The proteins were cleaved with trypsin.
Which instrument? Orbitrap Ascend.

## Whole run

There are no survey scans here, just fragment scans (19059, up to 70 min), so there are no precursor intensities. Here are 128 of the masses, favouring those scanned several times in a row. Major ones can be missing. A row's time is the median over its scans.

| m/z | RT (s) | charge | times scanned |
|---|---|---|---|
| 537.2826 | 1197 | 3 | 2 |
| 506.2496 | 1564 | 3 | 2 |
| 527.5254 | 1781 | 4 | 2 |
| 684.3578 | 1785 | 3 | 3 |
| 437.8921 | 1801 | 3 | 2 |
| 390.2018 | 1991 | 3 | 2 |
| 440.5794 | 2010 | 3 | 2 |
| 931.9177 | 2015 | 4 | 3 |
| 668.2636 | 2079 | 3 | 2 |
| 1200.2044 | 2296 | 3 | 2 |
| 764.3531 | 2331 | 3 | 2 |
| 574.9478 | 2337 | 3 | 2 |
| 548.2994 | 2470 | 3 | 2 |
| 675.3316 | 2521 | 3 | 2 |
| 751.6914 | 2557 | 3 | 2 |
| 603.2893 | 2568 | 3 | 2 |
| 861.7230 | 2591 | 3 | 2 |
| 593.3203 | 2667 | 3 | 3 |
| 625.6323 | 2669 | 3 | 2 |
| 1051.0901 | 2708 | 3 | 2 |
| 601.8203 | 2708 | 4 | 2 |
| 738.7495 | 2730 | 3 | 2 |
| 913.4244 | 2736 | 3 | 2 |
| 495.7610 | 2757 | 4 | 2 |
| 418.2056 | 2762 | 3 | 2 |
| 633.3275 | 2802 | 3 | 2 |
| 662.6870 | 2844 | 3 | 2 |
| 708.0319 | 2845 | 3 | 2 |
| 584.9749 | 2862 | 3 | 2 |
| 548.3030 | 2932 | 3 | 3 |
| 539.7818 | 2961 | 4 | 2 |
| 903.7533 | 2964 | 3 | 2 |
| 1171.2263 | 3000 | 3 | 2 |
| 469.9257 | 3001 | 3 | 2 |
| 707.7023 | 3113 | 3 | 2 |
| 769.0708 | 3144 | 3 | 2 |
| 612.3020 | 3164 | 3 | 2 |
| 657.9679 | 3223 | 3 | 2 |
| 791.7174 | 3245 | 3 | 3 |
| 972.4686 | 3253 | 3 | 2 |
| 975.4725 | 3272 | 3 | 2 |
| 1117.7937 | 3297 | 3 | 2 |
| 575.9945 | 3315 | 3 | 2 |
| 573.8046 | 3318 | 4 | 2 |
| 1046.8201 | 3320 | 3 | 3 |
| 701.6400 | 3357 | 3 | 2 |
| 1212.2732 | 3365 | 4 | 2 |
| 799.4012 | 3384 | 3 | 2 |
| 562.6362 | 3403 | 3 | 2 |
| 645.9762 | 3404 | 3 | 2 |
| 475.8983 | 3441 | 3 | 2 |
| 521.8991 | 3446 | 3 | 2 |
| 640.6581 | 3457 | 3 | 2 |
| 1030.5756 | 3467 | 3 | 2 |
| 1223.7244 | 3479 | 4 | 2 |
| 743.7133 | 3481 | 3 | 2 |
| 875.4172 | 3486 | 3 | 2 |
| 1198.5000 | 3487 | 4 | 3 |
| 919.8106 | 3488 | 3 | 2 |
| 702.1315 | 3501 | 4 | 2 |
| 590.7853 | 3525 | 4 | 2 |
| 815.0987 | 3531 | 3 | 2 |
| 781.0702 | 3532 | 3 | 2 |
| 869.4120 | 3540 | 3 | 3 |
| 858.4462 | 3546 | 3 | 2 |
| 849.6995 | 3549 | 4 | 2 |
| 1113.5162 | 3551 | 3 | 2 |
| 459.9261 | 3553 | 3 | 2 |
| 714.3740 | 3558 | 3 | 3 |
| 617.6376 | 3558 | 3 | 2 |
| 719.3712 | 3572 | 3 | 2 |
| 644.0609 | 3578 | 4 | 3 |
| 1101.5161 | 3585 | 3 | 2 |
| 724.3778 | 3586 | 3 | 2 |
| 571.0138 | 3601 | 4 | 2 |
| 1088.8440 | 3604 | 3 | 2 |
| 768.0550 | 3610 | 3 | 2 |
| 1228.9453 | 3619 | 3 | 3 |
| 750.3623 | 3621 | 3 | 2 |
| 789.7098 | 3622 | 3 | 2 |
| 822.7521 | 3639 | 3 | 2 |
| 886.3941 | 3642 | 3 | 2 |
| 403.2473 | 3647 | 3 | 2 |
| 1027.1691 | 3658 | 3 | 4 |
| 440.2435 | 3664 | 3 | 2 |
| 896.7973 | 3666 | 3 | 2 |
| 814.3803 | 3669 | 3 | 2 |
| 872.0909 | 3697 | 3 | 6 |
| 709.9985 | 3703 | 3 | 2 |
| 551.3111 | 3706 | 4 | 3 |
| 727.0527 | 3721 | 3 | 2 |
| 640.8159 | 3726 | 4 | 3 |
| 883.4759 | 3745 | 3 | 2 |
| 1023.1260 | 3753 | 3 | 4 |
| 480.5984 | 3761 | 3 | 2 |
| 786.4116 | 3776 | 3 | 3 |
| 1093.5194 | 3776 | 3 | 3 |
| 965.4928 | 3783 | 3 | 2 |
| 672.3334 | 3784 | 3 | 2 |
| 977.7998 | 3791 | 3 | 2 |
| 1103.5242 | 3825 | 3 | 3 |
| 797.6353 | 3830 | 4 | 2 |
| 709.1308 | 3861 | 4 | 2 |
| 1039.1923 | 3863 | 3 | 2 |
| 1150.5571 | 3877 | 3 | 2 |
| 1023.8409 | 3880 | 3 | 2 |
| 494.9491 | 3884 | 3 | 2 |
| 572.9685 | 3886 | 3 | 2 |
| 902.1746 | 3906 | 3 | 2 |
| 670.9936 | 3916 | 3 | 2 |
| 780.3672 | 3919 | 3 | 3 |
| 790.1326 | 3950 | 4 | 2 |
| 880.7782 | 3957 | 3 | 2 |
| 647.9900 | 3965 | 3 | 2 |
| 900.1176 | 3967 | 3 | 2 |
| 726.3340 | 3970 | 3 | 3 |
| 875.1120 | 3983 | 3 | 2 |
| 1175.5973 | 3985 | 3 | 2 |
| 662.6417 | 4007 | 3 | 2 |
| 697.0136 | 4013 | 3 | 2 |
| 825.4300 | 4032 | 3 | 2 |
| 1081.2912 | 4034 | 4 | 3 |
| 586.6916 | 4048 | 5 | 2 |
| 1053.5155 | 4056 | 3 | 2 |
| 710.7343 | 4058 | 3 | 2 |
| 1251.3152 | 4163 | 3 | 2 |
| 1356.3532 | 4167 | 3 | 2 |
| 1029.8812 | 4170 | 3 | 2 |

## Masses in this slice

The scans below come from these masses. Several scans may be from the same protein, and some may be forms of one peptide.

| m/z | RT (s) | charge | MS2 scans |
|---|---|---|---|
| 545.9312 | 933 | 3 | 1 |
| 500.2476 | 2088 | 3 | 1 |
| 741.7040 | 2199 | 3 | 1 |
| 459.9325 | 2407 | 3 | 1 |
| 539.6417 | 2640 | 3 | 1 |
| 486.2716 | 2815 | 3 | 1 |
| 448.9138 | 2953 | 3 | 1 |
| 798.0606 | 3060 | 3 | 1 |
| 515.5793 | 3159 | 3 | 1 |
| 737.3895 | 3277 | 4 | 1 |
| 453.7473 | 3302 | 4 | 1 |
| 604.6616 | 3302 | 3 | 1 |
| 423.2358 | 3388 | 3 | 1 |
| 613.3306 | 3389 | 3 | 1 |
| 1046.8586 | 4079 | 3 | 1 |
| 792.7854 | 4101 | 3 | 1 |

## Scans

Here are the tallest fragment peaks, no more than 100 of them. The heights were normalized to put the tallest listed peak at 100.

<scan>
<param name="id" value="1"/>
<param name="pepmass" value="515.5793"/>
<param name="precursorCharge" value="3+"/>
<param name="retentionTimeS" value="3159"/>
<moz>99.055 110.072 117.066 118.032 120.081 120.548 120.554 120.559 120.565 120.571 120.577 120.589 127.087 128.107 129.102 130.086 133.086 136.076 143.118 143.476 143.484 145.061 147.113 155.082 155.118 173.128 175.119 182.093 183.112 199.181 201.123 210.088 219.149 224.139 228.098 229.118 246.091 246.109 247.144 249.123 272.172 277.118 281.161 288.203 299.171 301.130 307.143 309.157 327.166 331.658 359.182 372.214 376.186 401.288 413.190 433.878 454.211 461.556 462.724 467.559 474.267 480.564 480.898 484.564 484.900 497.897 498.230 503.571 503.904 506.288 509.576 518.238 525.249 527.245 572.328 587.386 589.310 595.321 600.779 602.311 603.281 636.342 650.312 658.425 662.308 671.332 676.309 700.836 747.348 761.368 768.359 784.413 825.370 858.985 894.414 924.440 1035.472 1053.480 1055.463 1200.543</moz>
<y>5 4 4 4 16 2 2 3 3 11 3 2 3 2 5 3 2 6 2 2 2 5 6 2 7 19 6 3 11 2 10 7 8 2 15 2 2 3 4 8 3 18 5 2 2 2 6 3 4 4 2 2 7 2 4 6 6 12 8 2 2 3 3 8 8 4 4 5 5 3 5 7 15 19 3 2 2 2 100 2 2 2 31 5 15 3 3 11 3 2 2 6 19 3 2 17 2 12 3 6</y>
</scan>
Best match: GSTVFEVYHAFC(cam)K (99%)
Peak annotations:
  600.78 y9^2+
  650.31 y10^2+
  825.37 y6
  527.25 y8^2+
  173.13 int(TV-CO)
  277.12 int(FE)
  924.44 y7
  120.08 immonium F
  228.10 b3-H2O
  525.25 y4
  662.31 y5
  1053.48 y8
  700.84 y11^2+
  183.11 int(TV-H2O)
  201.12 int(TV)
  249.12 int(FE-CO)
  219.15 int(VF-CO)
  462.72 y7^2+
  376.19 int(VFE)
  518.24 y8-H2O^2+
  454.21 y3
  1200.54 y9
  147.11 y1
  136.08 immonium Y
  307.14 y2
  433.88 y10^3+
  129.10 y1-H2O
  509.58 precursor-H2O^3+
  145.06 b2
  247.14 int(VF)
  327.17 b4-H2O
  117.07 a2
  331.66 y5^2+
  413.19 y6^2+
  110.07 immonium H
  130.09 y1-NH3
  246.11 b3
  467.56 y11^3+
  1035.47 y8-H2O
  229.12 int(EV)
  603.28 b6-H2O
  301.13 int(YH)

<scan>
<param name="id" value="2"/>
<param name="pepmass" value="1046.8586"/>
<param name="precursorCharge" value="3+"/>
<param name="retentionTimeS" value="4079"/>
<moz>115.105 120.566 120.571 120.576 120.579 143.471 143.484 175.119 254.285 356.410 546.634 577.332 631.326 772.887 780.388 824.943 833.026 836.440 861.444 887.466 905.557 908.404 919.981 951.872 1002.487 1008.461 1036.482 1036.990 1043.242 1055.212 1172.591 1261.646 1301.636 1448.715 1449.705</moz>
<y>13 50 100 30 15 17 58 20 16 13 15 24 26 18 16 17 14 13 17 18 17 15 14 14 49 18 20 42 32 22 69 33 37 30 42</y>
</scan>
Best match: RTLSSSAQTSIEIDSLFEGIDFYTSITR picked at isotope +1 (90%)
Peak annotations:
  1172.59 y10
  1002.49 y8
  1301.64 y11
  1261.65 b12
  1448.72 y12
  120.58 b2-H2O^2+
  631.33 b12^2+
  577.33 y5
  175.12 y1
  772.89 y13-NH3^2+
  887.47 y7
  780.39 b15-NH3^2+
  836.44 b16-H2O^2+

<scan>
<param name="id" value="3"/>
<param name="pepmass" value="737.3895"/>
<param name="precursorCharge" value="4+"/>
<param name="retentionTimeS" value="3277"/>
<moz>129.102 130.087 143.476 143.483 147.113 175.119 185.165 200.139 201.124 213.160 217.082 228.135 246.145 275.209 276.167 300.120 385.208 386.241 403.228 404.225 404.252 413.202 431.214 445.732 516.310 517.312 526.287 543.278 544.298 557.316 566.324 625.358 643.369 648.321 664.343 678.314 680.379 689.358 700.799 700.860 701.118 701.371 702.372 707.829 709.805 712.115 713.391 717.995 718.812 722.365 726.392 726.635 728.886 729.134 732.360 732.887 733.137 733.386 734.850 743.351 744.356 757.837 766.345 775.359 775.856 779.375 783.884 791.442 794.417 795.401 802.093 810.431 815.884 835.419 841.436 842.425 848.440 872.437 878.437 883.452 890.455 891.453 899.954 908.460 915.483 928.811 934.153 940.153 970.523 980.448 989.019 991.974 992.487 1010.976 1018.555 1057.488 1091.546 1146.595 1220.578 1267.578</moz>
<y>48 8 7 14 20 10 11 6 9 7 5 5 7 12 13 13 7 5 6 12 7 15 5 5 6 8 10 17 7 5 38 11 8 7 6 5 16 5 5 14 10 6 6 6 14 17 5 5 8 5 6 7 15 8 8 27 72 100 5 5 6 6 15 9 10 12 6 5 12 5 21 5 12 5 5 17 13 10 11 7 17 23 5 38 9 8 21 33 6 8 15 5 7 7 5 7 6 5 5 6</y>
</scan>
Best match: none found

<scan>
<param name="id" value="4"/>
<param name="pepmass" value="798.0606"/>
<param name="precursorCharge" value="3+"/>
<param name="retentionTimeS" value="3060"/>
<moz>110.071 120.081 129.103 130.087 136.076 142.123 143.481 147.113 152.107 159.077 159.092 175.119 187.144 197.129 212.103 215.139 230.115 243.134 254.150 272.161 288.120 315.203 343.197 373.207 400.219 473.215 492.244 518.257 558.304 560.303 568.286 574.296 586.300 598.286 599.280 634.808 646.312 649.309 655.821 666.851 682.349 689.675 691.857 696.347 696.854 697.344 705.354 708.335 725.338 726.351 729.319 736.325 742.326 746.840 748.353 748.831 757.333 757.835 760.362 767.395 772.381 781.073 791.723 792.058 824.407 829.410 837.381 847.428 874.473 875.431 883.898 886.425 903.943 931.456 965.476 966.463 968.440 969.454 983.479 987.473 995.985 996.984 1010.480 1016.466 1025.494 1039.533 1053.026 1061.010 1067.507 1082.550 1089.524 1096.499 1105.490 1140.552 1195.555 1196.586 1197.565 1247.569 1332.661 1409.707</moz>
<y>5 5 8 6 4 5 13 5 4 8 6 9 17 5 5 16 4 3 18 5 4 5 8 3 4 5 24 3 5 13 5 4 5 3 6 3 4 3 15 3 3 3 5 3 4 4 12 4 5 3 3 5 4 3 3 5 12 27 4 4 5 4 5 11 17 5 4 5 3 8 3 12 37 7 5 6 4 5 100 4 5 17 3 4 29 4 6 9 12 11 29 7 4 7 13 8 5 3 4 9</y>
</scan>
Best match: LTGAGWGGC(cam)TVHLVPGGPN(deam)GNIEK (98%)
Peak annotations:
  983.48 y10
  903.94 y18^2+
  1025.49 y20^2+
  1089.52 y22^2+
  492.24 y10^2+
  254.15 b3-H2O
  187.14 a2
  996.98 y19^2+
  215.14 b2
  655.82 b13^2+
  560.30 y5
  705.35 b14^2+
  886.43 y9
  1082.55 y11
  792.06 precursor-H2O^3+
  1409.71 b14
  1061.01 y21^2+
  1196.59 precursor^2+
  875.43 y17^2+
  159.08 int(TG)
  343.20 b4
  129.10 y1-H2O
  130.09 y1-NH3
  966.46 y10-NH3
  599.28 b12^2+
  159.09 immonium W
  829.41 y8
  568.29 b6-H2O
  315.20 a4
  147.11 y1
  110.07 immonium H
  558.30 a6
  272.16 b3
  586.30 b6
  197.13 b2-H2O
  772.38 y7
  212.10 int(PGG)
  965.48 y10-H2O
  696.85 b14-H2O^2+ isotope
  760.36 y23^3+
  400.22 b5
  230.12 int(TGA)
  666.85 y13^2+
  696.35 b14-H2O^2+
  243.13 int(IE)

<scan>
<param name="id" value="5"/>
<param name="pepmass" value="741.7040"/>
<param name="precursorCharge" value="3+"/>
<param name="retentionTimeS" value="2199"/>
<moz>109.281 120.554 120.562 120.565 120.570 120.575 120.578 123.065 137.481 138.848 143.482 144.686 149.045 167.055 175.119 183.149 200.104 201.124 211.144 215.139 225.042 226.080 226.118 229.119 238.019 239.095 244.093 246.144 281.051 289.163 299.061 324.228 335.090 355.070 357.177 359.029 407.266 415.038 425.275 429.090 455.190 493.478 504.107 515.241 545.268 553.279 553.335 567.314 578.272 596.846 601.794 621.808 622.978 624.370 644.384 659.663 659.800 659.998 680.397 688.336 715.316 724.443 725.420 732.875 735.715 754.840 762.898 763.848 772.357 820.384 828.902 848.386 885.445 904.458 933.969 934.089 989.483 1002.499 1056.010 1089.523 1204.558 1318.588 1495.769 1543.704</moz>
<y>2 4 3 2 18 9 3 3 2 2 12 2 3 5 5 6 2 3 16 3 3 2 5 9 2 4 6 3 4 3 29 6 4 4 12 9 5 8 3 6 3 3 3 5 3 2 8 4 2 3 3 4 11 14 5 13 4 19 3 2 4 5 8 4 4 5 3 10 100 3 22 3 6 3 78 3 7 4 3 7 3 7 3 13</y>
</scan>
Best match: LDQPILPQNDSNEDNLKNR (99%)
Peak annotations:
  772.36 y13^2+
  933.97 y16^2+
  828.90 y14^2+
  211.14 int(PI)
  1543.70 y13
  357.18 b3
  622.98 y16^3+
  763.85 y13-NH3^2+
  229.12 b2
  1089.52 y9
  1318.59 y11
  989.48 y17-NH3^2+
  885.45 y15^2+
  183.15 int(PI-CO)
  244.09 int(DQ)
  324.23 int(PIL)
  226.12 int(QP)
  644.38 y5
  175.12 y1
  567.31 b5
  715.32 y12-NH3^2+
  1002.50 y8
  659.80 y11^2+
  680.40 b6
  289.16 y2
  820.38 y14-NH3^2+
  201.12 a2
  455.19 int(PQND)
  545.27 y9^2+
  1204.56 y10

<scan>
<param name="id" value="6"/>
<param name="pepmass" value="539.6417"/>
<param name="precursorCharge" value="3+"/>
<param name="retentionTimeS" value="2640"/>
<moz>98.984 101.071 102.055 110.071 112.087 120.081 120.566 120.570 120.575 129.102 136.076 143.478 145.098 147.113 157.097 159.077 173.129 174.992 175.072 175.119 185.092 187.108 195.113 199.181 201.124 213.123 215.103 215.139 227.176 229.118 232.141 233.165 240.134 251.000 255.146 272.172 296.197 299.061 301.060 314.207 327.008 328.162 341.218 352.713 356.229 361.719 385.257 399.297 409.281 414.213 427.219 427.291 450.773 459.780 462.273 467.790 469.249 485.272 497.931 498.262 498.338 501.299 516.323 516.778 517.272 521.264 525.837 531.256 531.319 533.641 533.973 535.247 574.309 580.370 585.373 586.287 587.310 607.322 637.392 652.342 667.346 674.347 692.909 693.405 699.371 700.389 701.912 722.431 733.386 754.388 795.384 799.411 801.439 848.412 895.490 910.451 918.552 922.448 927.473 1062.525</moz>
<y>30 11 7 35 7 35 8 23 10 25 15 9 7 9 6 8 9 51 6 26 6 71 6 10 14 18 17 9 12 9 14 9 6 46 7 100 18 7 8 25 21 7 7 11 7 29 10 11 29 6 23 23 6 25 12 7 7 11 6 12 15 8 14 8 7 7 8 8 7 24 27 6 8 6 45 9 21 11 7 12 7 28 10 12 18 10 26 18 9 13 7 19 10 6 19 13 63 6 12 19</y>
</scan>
Best match: DVENKIPVHSIIPR (99%)
Peak annotations:
  272.17 y2
  187.11 a2
  918.55 y8
  585.37 y5
  110.07 immonium H
  361.72 y6^2+
  533.97 precursor-NH3^3+
  175.12 y1
  701.91 y12^2+
  459.78 y8^2+
  314.21 int(SII)
  533.64 precursor-H2O^3+
  895.49 b8
  296.20 int(SII-H2O)
  722.43 y6
  699.37 b6
  215.10 b2
  498.34 y4
  516.32 y9^2+
  201.12 int(SI)
  693.41 y12-NH3^2+
  227.18 int(II)
  352.71 y6-H2O^2+
  485.27 int(ENKI)
  692.91 y12-H2O^2+
  199.18 int(II-CO)
  385.26 y3
  586.29 b5
  173.13 int(SI-CO)
  229.12 int(VE)
  516.78 b9^2+
  501.30 y13^3+
  255.15 y2-NH3
  637.39 y11^2+
  356.23 int(NKI)
  102.06 immonium E
  112.09 immonium R-NH3
  450.77 y8-H2O^2+
  580.37 y10^2+

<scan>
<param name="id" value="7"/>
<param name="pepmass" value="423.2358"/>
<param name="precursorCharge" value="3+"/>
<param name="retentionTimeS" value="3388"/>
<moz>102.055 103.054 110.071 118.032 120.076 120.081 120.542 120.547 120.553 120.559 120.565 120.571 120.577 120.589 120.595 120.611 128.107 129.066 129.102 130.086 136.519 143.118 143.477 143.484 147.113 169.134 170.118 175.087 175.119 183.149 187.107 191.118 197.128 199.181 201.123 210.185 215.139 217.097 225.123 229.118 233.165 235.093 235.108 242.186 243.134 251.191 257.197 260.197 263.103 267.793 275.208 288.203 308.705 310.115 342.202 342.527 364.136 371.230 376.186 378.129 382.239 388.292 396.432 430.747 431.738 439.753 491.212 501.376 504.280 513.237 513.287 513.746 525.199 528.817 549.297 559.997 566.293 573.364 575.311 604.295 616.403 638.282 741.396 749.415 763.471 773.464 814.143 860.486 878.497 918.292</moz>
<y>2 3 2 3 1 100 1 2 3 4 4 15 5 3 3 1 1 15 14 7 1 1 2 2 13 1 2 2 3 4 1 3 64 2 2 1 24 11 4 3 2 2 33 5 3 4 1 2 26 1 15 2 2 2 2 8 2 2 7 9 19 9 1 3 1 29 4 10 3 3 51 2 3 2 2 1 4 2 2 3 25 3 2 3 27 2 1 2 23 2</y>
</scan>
Best match: EIFDFDLIKK (99%)
Peak annotations:
  120.08 immonium F
  513.29 y8^2+
  235.11 int(FD-CO)
  439.75 y7^2+
  763.47 y6
  263.10 int(FD)
  616.40 y5
  215.14 a2
  878.50 y7
  382.24 y6^2+
  275.21 y2
  129.10 y1-H2O
  147.11 y1
  501.38 y4
  378.13 int(DFD)
  388.29 y3
  342.53 y8^3+
  130.09 y1-NH3
  376.19 int(IFD)
  242.19 int(IK)
  225.12 b2-H2O
  491.21 int(DFDL)
  251.19 y4^2+
  504.28 y8-H2O^2+
  525.20 int(FDFD)
  229.12 int(DL)
  430.75 y7-H2O^2+
  243.13 b2
  201.12 int(DL-CO)
  342.20 int(DLI)
  860.49 y7-H2O
  102.06 a1
  308.71 y5^2+
  257.20 y2-H2O

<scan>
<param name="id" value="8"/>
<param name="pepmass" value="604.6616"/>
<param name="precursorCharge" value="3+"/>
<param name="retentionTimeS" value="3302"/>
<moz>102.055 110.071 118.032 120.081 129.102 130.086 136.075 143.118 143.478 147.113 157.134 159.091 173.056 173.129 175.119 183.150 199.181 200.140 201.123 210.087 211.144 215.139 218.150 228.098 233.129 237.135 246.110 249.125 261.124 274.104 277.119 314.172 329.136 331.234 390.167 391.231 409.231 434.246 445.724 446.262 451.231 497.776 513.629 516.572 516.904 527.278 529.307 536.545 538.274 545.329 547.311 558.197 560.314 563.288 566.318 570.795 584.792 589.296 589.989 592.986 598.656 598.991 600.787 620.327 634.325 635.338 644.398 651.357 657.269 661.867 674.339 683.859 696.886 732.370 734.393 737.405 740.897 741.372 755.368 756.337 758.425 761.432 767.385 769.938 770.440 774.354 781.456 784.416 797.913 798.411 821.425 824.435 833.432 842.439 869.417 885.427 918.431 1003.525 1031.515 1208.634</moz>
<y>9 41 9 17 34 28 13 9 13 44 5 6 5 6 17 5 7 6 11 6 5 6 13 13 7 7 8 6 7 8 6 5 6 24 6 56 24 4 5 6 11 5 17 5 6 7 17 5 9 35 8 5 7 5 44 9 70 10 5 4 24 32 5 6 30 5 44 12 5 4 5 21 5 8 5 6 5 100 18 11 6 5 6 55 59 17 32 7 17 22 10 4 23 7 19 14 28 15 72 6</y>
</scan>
Best match: DGTPIRDYIHVVDLAK (99%)
Peak annotations:
  741.37 b13^2+
  1031.52 b9
  584.79 b10^2+
  770.44 y13^2+ isotope
  391.23 y7^2+
  769.94 y13^2+
  147.11 y1
  644.40 y6
  566.32 y15^3+
  110.07 immonium H
  545.33 y5
  129.10 y1-H2O
  781.46 y7
  598.99 precursor-H2O^3+ isotope
  634.33 b11^2+
  130.09 y1-NH3
  918.43 b8
  331.23 y3
  598.66 precursor-H2O^3+
  833.43 b15^2+
  798.41 b14^2+ isotope
  683.86 b12^2+
  755.37 b7
  797.91 b14^2+
  529.31 y9^2+
  513.63 y13^3+
  1003.53 a9
  136.08 immonium Y
  218.15 y2
  201.12 y2-NH3
  451.23 int(HVVD)
  547.31 y14^3+
  732.37 b13-H2O^2+
  274.10 b3
  246.11 a3
  237.14 int(HV)
  200.14 y2-H2O
  446.26 y4
  314.17 int(VVD)
  761.43 y13-NH3^2+
  211.14 int(PI)
  173.06 b2
  183.15 int(PI-CO)
  824.44 b15-H2O^2+

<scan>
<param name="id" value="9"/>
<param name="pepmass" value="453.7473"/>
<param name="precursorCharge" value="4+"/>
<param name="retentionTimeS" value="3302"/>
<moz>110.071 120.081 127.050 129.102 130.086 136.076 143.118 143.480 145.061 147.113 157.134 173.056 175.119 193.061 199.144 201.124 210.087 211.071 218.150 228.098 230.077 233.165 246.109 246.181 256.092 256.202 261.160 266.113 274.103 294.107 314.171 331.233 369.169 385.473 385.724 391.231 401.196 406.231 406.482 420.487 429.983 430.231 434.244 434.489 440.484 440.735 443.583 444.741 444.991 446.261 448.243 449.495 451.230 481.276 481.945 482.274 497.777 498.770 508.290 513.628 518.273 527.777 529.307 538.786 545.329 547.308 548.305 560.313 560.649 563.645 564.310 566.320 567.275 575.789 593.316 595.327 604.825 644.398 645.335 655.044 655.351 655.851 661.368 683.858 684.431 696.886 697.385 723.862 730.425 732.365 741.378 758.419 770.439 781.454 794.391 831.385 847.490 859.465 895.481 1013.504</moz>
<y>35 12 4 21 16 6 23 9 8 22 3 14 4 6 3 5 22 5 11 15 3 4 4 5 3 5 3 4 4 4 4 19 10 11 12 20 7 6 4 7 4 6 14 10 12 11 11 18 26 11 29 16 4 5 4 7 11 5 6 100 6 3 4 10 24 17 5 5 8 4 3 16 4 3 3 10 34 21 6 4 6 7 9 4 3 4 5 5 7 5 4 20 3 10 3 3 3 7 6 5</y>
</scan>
Same neutral mass as scan 8, at another charge and at about the same time. Recurring here: scan 8's y5, y6, y7, y7^2+, y9^2+, y13^3+, y14^3+ and y15^3+.
Best match: DGTPIRDYIHVVDLAK (99%)
Peak annotations:
  513.63 y13^3+
  110.07 immonium H
  545.33 y5
  147.11 y1
  129.10 y1-H2O
  644.40 y6
  758.42 int(PIRDYI)
  391.23 y7^2+
  331.23 y3
  547.31 y14^3+
  566.32 y15^3+
  449.50 precursor-NH3^4+
  130.09 y1-NH3
  173.06 b2
  385.72 y13^4+ isotope
  443.58 y11^3+
  385.47 y13^4+
  218.15 y2
  446.26 y4
  781.45 y7
  145.06 a2
  482.27 int(PIRD)
  645.34 int(PIRDY)
  136.08 immonium Y
  1013.50 b9-H2O
  481.28 y12^3+
  201.12 y2-NH3
  732.37 b13-H2O^2+
  246.11 a3
  314.17 int(VVD)
  529.31 y9^2+
  451.23 int(HVVD)
  274.10 b3
  683.86 b12^2+
  741.38 b13^2+
  256.09 b3-H2O
  199.14 int(VV)
  575.79 b10-H2O^2+
  261.16 y7^3+

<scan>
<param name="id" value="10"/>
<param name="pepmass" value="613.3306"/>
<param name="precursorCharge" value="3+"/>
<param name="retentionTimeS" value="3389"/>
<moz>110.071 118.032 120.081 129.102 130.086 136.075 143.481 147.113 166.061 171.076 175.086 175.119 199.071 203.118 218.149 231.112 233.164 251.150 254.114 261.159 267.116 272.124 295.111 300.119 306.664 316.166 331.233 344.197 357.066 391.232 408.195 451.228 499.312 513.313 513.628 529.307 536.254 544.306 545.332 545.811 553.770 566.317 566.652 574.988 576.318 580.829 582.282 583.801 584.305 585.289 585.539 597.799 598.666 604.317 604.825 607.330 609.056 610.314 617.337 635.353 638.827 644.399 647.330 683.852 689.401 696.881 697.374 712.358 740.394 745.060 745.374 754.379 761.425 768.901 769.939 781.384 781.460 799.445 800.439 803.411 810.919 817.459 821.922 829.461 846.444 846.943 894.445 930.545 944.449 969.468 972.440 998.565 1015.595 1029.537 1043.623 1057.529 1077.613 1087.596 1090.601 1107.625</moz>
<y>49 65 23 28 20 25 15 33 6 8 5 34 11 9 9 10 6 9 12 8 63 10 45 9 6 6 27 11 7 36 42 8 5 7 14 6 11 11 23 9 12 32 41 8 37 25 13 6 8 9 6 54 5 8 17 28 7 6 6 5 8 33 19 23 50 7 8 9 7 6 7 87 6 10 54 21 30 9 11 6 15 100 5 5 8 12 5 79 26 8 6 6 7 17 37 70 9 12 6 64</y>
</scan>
Compared with scan 8, the neutral mass is about 26.01 Da heavier. Recurring here: that scan's y5, y6, y7, y7^2+, y9^2+, y13^2+, y13^3+ and y15^3+. Shifted by that mass, divided by the ion's charge: that scan's b3 to 300.12, b7 to 781.38, b8 to 944.45, b9 to 1057.53, b10^2+ to 597.80.
Best match: (+26)-DGTPIRDYIHVVDLAK (75%)
Peak annotations:
  754.38 b13^2+
  1057.53 b9
  769.94 y13^2+
  597.80 b10^2+
  110.07 immonium H
  566.65 y15^3+ isotope
  391.23 y7^2+
  147.11 y1
  644.40 y6
  566.32 y15^3+
  781.46 y7
  607.33 precursor-H2O^3+
  129.10 y1-H2O
  331.23 y3
  944.45 b8
  136.08 immonium Y
  545.33 y5
  781.38 b7
  130.09 y1-NH3
  647.33 b11^2+
  1029.54 a9
  810.92 b14^2+
  513.63 y13^3+
  846.94 b15^2+ isotope
  199.07 b2
  272.12 a3
  218.15 y2
  300.12 b3
  846.44 b15^2+
  171.08 a2
  638.83 b11-NH3^2+
  451.23 int(HVVD)
  745.37 b13-H2O^2+
  529.31 y9^2+
  761.43 y13-NH3^2+

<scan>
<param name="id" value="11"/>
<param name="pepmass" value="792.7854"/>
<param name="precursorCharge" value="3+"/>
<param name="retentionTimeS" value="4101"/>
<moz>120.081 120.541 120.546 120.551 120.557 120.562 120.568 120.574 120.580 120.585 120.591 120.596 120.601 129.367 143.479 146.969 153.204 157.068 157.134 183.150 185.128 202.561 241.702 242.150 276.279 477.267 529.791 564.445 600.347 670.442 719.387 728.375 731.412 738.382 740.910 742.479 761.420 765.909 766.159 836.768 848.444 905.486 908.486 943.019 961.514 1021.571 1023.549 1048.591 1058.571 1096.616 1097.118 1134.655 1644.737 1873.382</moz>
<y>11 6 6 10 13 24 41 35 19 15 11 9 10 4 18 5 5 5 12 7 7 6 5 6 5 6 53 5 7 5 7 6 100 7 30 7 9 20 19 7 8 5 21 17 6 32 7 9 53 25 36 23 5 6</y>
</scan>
Best match: AIPPLPQLDFLLPLEEIKSDK (90%)
Peak annotations:
  731.41 y19^3+
  529.79 y9^2+
  1058.57 y9
  1097.12 y19^2+ isotope
  1096.62 y19^2+
  943.02 y16^2+
  157.13 a2
  120.08 immonium F
  848.44 y7
  185.13 b2
  719.39 y6
  477.27 y4
  961.51 y8

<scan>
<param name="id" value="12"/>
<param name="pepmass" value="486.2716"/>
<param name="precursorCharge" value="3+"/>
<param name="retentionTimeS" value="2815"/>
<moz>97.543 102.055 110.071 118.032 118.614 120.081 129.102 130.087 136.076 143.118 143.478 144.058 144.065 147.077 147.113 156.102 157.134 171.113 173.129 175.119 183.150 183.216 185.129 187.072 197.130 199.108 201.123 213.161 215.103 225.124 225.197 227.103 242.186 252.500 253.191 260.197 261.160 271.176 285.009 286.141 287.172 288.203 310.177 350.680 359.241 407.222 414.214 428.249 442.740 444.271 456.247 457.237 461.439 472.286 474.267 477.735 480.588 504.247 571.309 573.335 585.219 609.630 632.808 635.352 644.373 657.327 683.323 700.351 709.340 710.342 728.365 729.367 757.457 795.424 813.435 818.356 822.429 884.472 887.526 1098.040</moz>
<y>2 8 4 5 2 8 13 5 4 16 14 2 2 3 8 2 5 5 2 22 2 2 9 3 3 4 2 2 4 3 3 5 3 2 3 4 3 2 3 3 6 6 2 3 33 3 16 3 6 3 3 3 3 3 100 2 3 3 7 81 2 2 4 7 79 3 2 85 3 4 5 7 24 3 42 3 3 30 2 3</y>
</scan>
Best match: none found

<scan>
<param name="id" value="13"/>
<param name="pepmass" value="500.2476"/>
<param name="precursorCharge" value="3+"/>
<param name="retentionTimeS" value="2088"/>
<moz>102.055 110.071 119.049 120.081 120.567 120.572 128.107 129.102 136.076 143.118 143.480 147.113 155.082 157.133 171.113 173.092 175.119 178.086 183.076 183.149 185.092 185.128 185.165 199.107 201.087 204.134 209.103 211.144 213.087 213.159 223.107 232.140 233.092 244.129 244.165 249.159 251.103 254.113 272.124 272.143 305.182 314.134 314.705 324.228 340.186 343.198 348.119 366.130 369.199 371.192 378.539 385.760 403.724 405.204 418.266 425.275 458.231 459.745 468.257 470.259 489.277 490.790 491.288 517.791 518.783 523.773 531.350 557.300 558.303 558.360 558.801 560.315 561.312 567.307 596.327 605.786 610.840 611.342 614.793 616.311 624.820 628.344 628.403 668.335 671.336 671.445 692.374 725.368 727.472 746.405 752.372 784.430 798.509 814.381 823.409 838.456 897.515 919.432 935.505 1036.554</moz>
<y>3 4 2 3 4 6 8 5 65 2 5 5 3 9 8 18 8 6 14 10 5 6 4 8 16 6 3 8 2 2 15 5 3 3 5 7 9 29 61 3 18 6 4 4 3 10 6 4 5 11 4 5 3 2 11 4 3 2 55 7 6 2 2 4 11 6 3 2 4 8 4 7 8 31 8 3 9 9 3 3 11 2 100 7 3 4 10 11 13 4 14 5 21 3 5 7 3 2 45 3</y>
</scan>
Best match: YSDPTPLENLHGR (99%)
Peak annotations:
  136.08 immonium Y
  468.26 y8^2+
  935.51 y8
  567.31 y10^2+
  223.11 a2
  725.37 y6
  624.82 y11^2+
  518.78 y9^2+
  251.10 b2
  175.12 y1
  596.33 y5
  470.26 int(LENL)
  668.34 y12^2+
  838.46 y7
  348.12 b3-H2O
  314.13 int(DPT)
  369.20 y3
  232.14 y2
  366.13 b3
  110.07 immonium H
  378.54 y10^3+
  558.80 y10-H2O^2+ isotope
  558.30 y10-H2O^2+
  340.19 int(PLE)
  102.06 immonium E
  1036.55 y9
  616.31 y11-NH3^2+
  233.09 b2-H2O
  459.75 y8-NH3^2+

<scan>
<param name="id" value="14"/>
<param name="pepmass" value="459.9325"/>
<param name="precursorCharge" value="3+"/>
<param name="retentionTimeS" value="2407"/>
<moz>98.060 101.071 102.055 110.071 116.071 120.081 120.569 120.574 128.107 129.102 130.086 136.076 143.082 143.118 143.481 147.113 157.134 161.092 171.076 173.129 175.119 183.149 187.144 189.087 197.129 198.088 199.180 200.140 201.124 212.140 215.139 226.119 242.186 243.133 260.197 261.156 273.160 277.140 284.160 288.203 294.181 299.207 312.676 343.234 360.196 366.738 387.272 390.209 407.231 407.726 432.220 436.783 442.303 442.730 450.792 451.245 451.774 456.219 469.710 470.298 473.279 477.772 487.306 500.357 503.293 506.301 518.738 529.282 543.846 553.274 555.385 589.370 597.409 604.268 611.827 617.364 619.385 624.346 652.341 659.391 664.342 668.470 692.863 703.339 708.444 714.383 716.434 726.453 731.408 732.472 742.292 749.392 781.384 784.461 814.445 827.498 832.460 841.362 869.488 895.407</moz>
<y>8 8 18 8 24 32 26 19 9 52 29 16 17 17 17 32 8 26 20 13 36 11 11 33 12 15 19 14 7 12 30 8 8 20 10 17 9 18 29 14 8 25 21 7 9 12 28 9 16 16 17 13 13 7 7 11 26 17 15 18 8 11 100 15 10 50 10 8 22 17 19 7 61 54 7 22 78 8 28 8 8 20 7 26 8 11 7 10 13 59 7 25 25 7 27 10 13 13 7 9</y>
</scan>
Best match: (+26)-SGREPVEPIVLR (70%)
Peak annotations:
  597.41 y5
  175.12 y1
  387.27 y3
  652.34 b6
  781.38 b7
  299.21 y5^2+
  171.08 b2
  102.06 immonium E
  277.14 b5^2+
  143.08 a2
  553.27 b5
  456.22 b4
  500.36 y4
  288.20 y2
  726.45 y6
  624.35 a6
  708.44 y6-H2O

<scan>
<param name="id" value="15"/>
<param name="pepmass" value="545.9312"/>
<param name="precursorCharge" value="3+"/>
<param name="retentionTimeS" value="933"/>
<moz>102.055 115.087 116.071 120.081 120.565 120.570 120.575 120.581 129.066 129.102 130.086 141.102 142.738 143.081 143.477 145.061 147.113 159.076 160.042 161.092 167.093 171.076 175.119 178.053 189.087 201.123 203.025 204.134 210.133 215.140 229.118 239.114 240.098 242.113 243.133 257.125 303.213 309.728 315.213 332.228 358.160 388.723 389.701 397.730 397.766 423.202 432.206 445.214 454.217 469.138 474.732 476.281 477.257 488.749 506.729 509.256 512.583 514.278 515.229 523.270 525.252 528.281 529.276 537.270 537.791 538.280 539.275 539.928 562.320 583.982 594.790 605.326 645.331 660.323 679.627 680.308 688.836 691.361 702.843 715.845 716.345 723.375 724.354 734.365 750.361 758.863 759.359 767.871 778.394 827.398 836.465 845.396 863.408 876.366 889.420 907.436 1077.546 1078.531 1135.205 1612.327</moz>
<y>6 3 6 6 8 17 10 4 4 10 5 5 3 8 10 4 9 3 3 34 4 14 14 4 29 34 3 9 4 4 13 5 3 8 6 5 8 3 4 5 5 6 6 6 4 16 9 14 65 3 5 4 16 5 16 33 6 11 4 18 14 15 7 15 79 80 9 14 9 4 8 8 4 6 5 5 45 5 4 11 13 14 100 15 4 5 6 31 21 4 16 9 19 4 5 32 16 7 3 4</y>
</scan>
Best match: TSAGNQGIESETEKGK (99%)
Peak annotations:
  724.35 y14^2+
  454.22 y8^2+
  688.84 y13^2+
  161.09 a2
  907.44 y8
  767.87 y15^2+
  189.09 b2
  778.39 y7
  1077.55 y10
  171.08 b2-H2O
  445.21 y8-H2O^2+
  539.93 precursor-H2O^3+
  716.35 y14-NH3^2+ isotope
  715.85 y14-NH3^2+
  129.10 y1-H2O
  539.28 y10^2+
  204.13 y2
  147.11 y1
  562.32 y5
  594.79 y11-NH3^2+
  242.11 b3-H2O
  389.70 y7^2+
  102.06 immonium E
  759.36 y15-NH3^2+
  660.32 y12^2+
  243.13 int(IE)
  889.42 y8-H2O
  691.36 y6
  130.09 y1-NH3
  758.86 y15-H2O^2+
  332.23 y3
  215.14 int(IE-CO)
  129.07 int(AG)
  159.08 int(SA)

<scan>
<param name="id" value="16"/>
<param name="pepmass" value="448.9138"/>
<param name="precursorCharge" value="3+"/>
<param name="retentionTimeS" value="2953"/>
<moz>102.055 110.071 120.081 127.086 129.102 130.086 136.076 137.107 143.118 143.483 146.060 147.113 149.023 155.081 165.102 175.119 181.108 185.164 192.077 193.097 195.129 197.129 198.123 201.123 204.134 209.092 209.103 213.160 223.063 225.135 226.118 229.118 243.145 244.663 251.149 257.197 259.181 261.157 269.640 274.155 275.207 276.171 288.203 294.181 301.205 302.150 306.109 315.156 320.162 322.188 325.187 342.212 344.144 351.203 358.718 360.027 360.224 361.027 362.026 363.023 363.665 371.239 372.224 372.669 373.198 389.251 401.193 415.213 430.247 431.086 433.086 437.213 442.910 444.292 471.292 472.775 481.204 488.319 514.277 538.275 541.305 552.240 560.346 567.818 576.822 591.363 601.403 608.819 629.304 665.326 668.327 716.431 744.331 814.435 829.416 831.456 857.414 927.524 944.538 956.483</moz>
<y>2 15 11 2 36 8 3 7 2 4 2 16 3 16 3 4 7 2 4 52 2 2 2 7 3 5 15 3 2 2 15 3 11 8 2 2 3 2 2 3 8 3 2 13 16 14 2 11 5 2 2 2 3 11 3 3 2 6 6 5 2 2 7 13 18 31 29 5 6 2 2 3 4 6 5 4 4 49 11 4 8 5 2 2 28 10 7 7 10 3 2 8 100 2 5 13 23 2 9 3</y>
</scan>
Best match: ITIADDDKLVNK (45%); ITIADDDLKVNK (10%)
These differ by one swap of neighbours.
Peak annotations for the first candidate:
  129.10 y1-H2O
  301.21 y5^2+
  147.11 y1
  831.46 y7
  243.15 y2-H2O
  716.43 y6
  130.09 y1-NH3
  601.40 y5
  442.91 precursor-H2O^3+
  358.72 y6^2+
  261.16 y2
  342.21 y3-H2O
  197.13 b2-H2O
  360.22 y3
  814.44 y7-NH3

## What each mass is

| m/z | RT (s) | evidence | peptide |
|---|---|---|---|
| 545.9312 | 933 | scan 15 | TSAGNQGIESETEKGK |
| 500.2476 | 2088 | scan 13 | YSDPTPLENLHGR |
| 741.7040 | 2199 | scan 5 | LDQPILPQNDSNEDNLKNR |
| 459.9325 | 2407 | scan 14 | (+26)-SGREPVEPIVLR (uncertain) |
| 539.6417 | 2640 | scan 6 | DVENKIPVHSIIPR |
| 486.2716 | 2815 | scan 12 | unknown |
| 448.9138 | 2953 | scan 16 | ITIADDDKLVNK (only a guess) |
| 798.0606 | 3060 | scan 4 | LTGAGWGGC(cam)TVHLVPGGPN(deam)GNIEK |
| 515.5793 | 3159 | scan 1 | GSTVFEVYHAFC(cam)K |
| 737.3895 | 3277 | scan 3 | unknown |
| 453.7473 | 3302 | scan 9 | DGTPIRDYIHVVDLAK |
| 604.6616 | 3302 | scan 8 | DGTPIRDYIHVVDLAK |
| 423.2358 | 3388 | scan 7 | EIFDFDLIKK |
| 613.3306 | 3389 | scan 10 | (+26)-DGTPIRDYIHVVDLAK (uncertain) |
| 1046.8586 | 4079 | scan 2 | RTLSSSAQTSIEIDSLFEGIDFYTSITR picked at isotope +1 |
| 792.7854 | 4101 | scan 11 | AIPPLPQLDFLLPLEEIKSDK |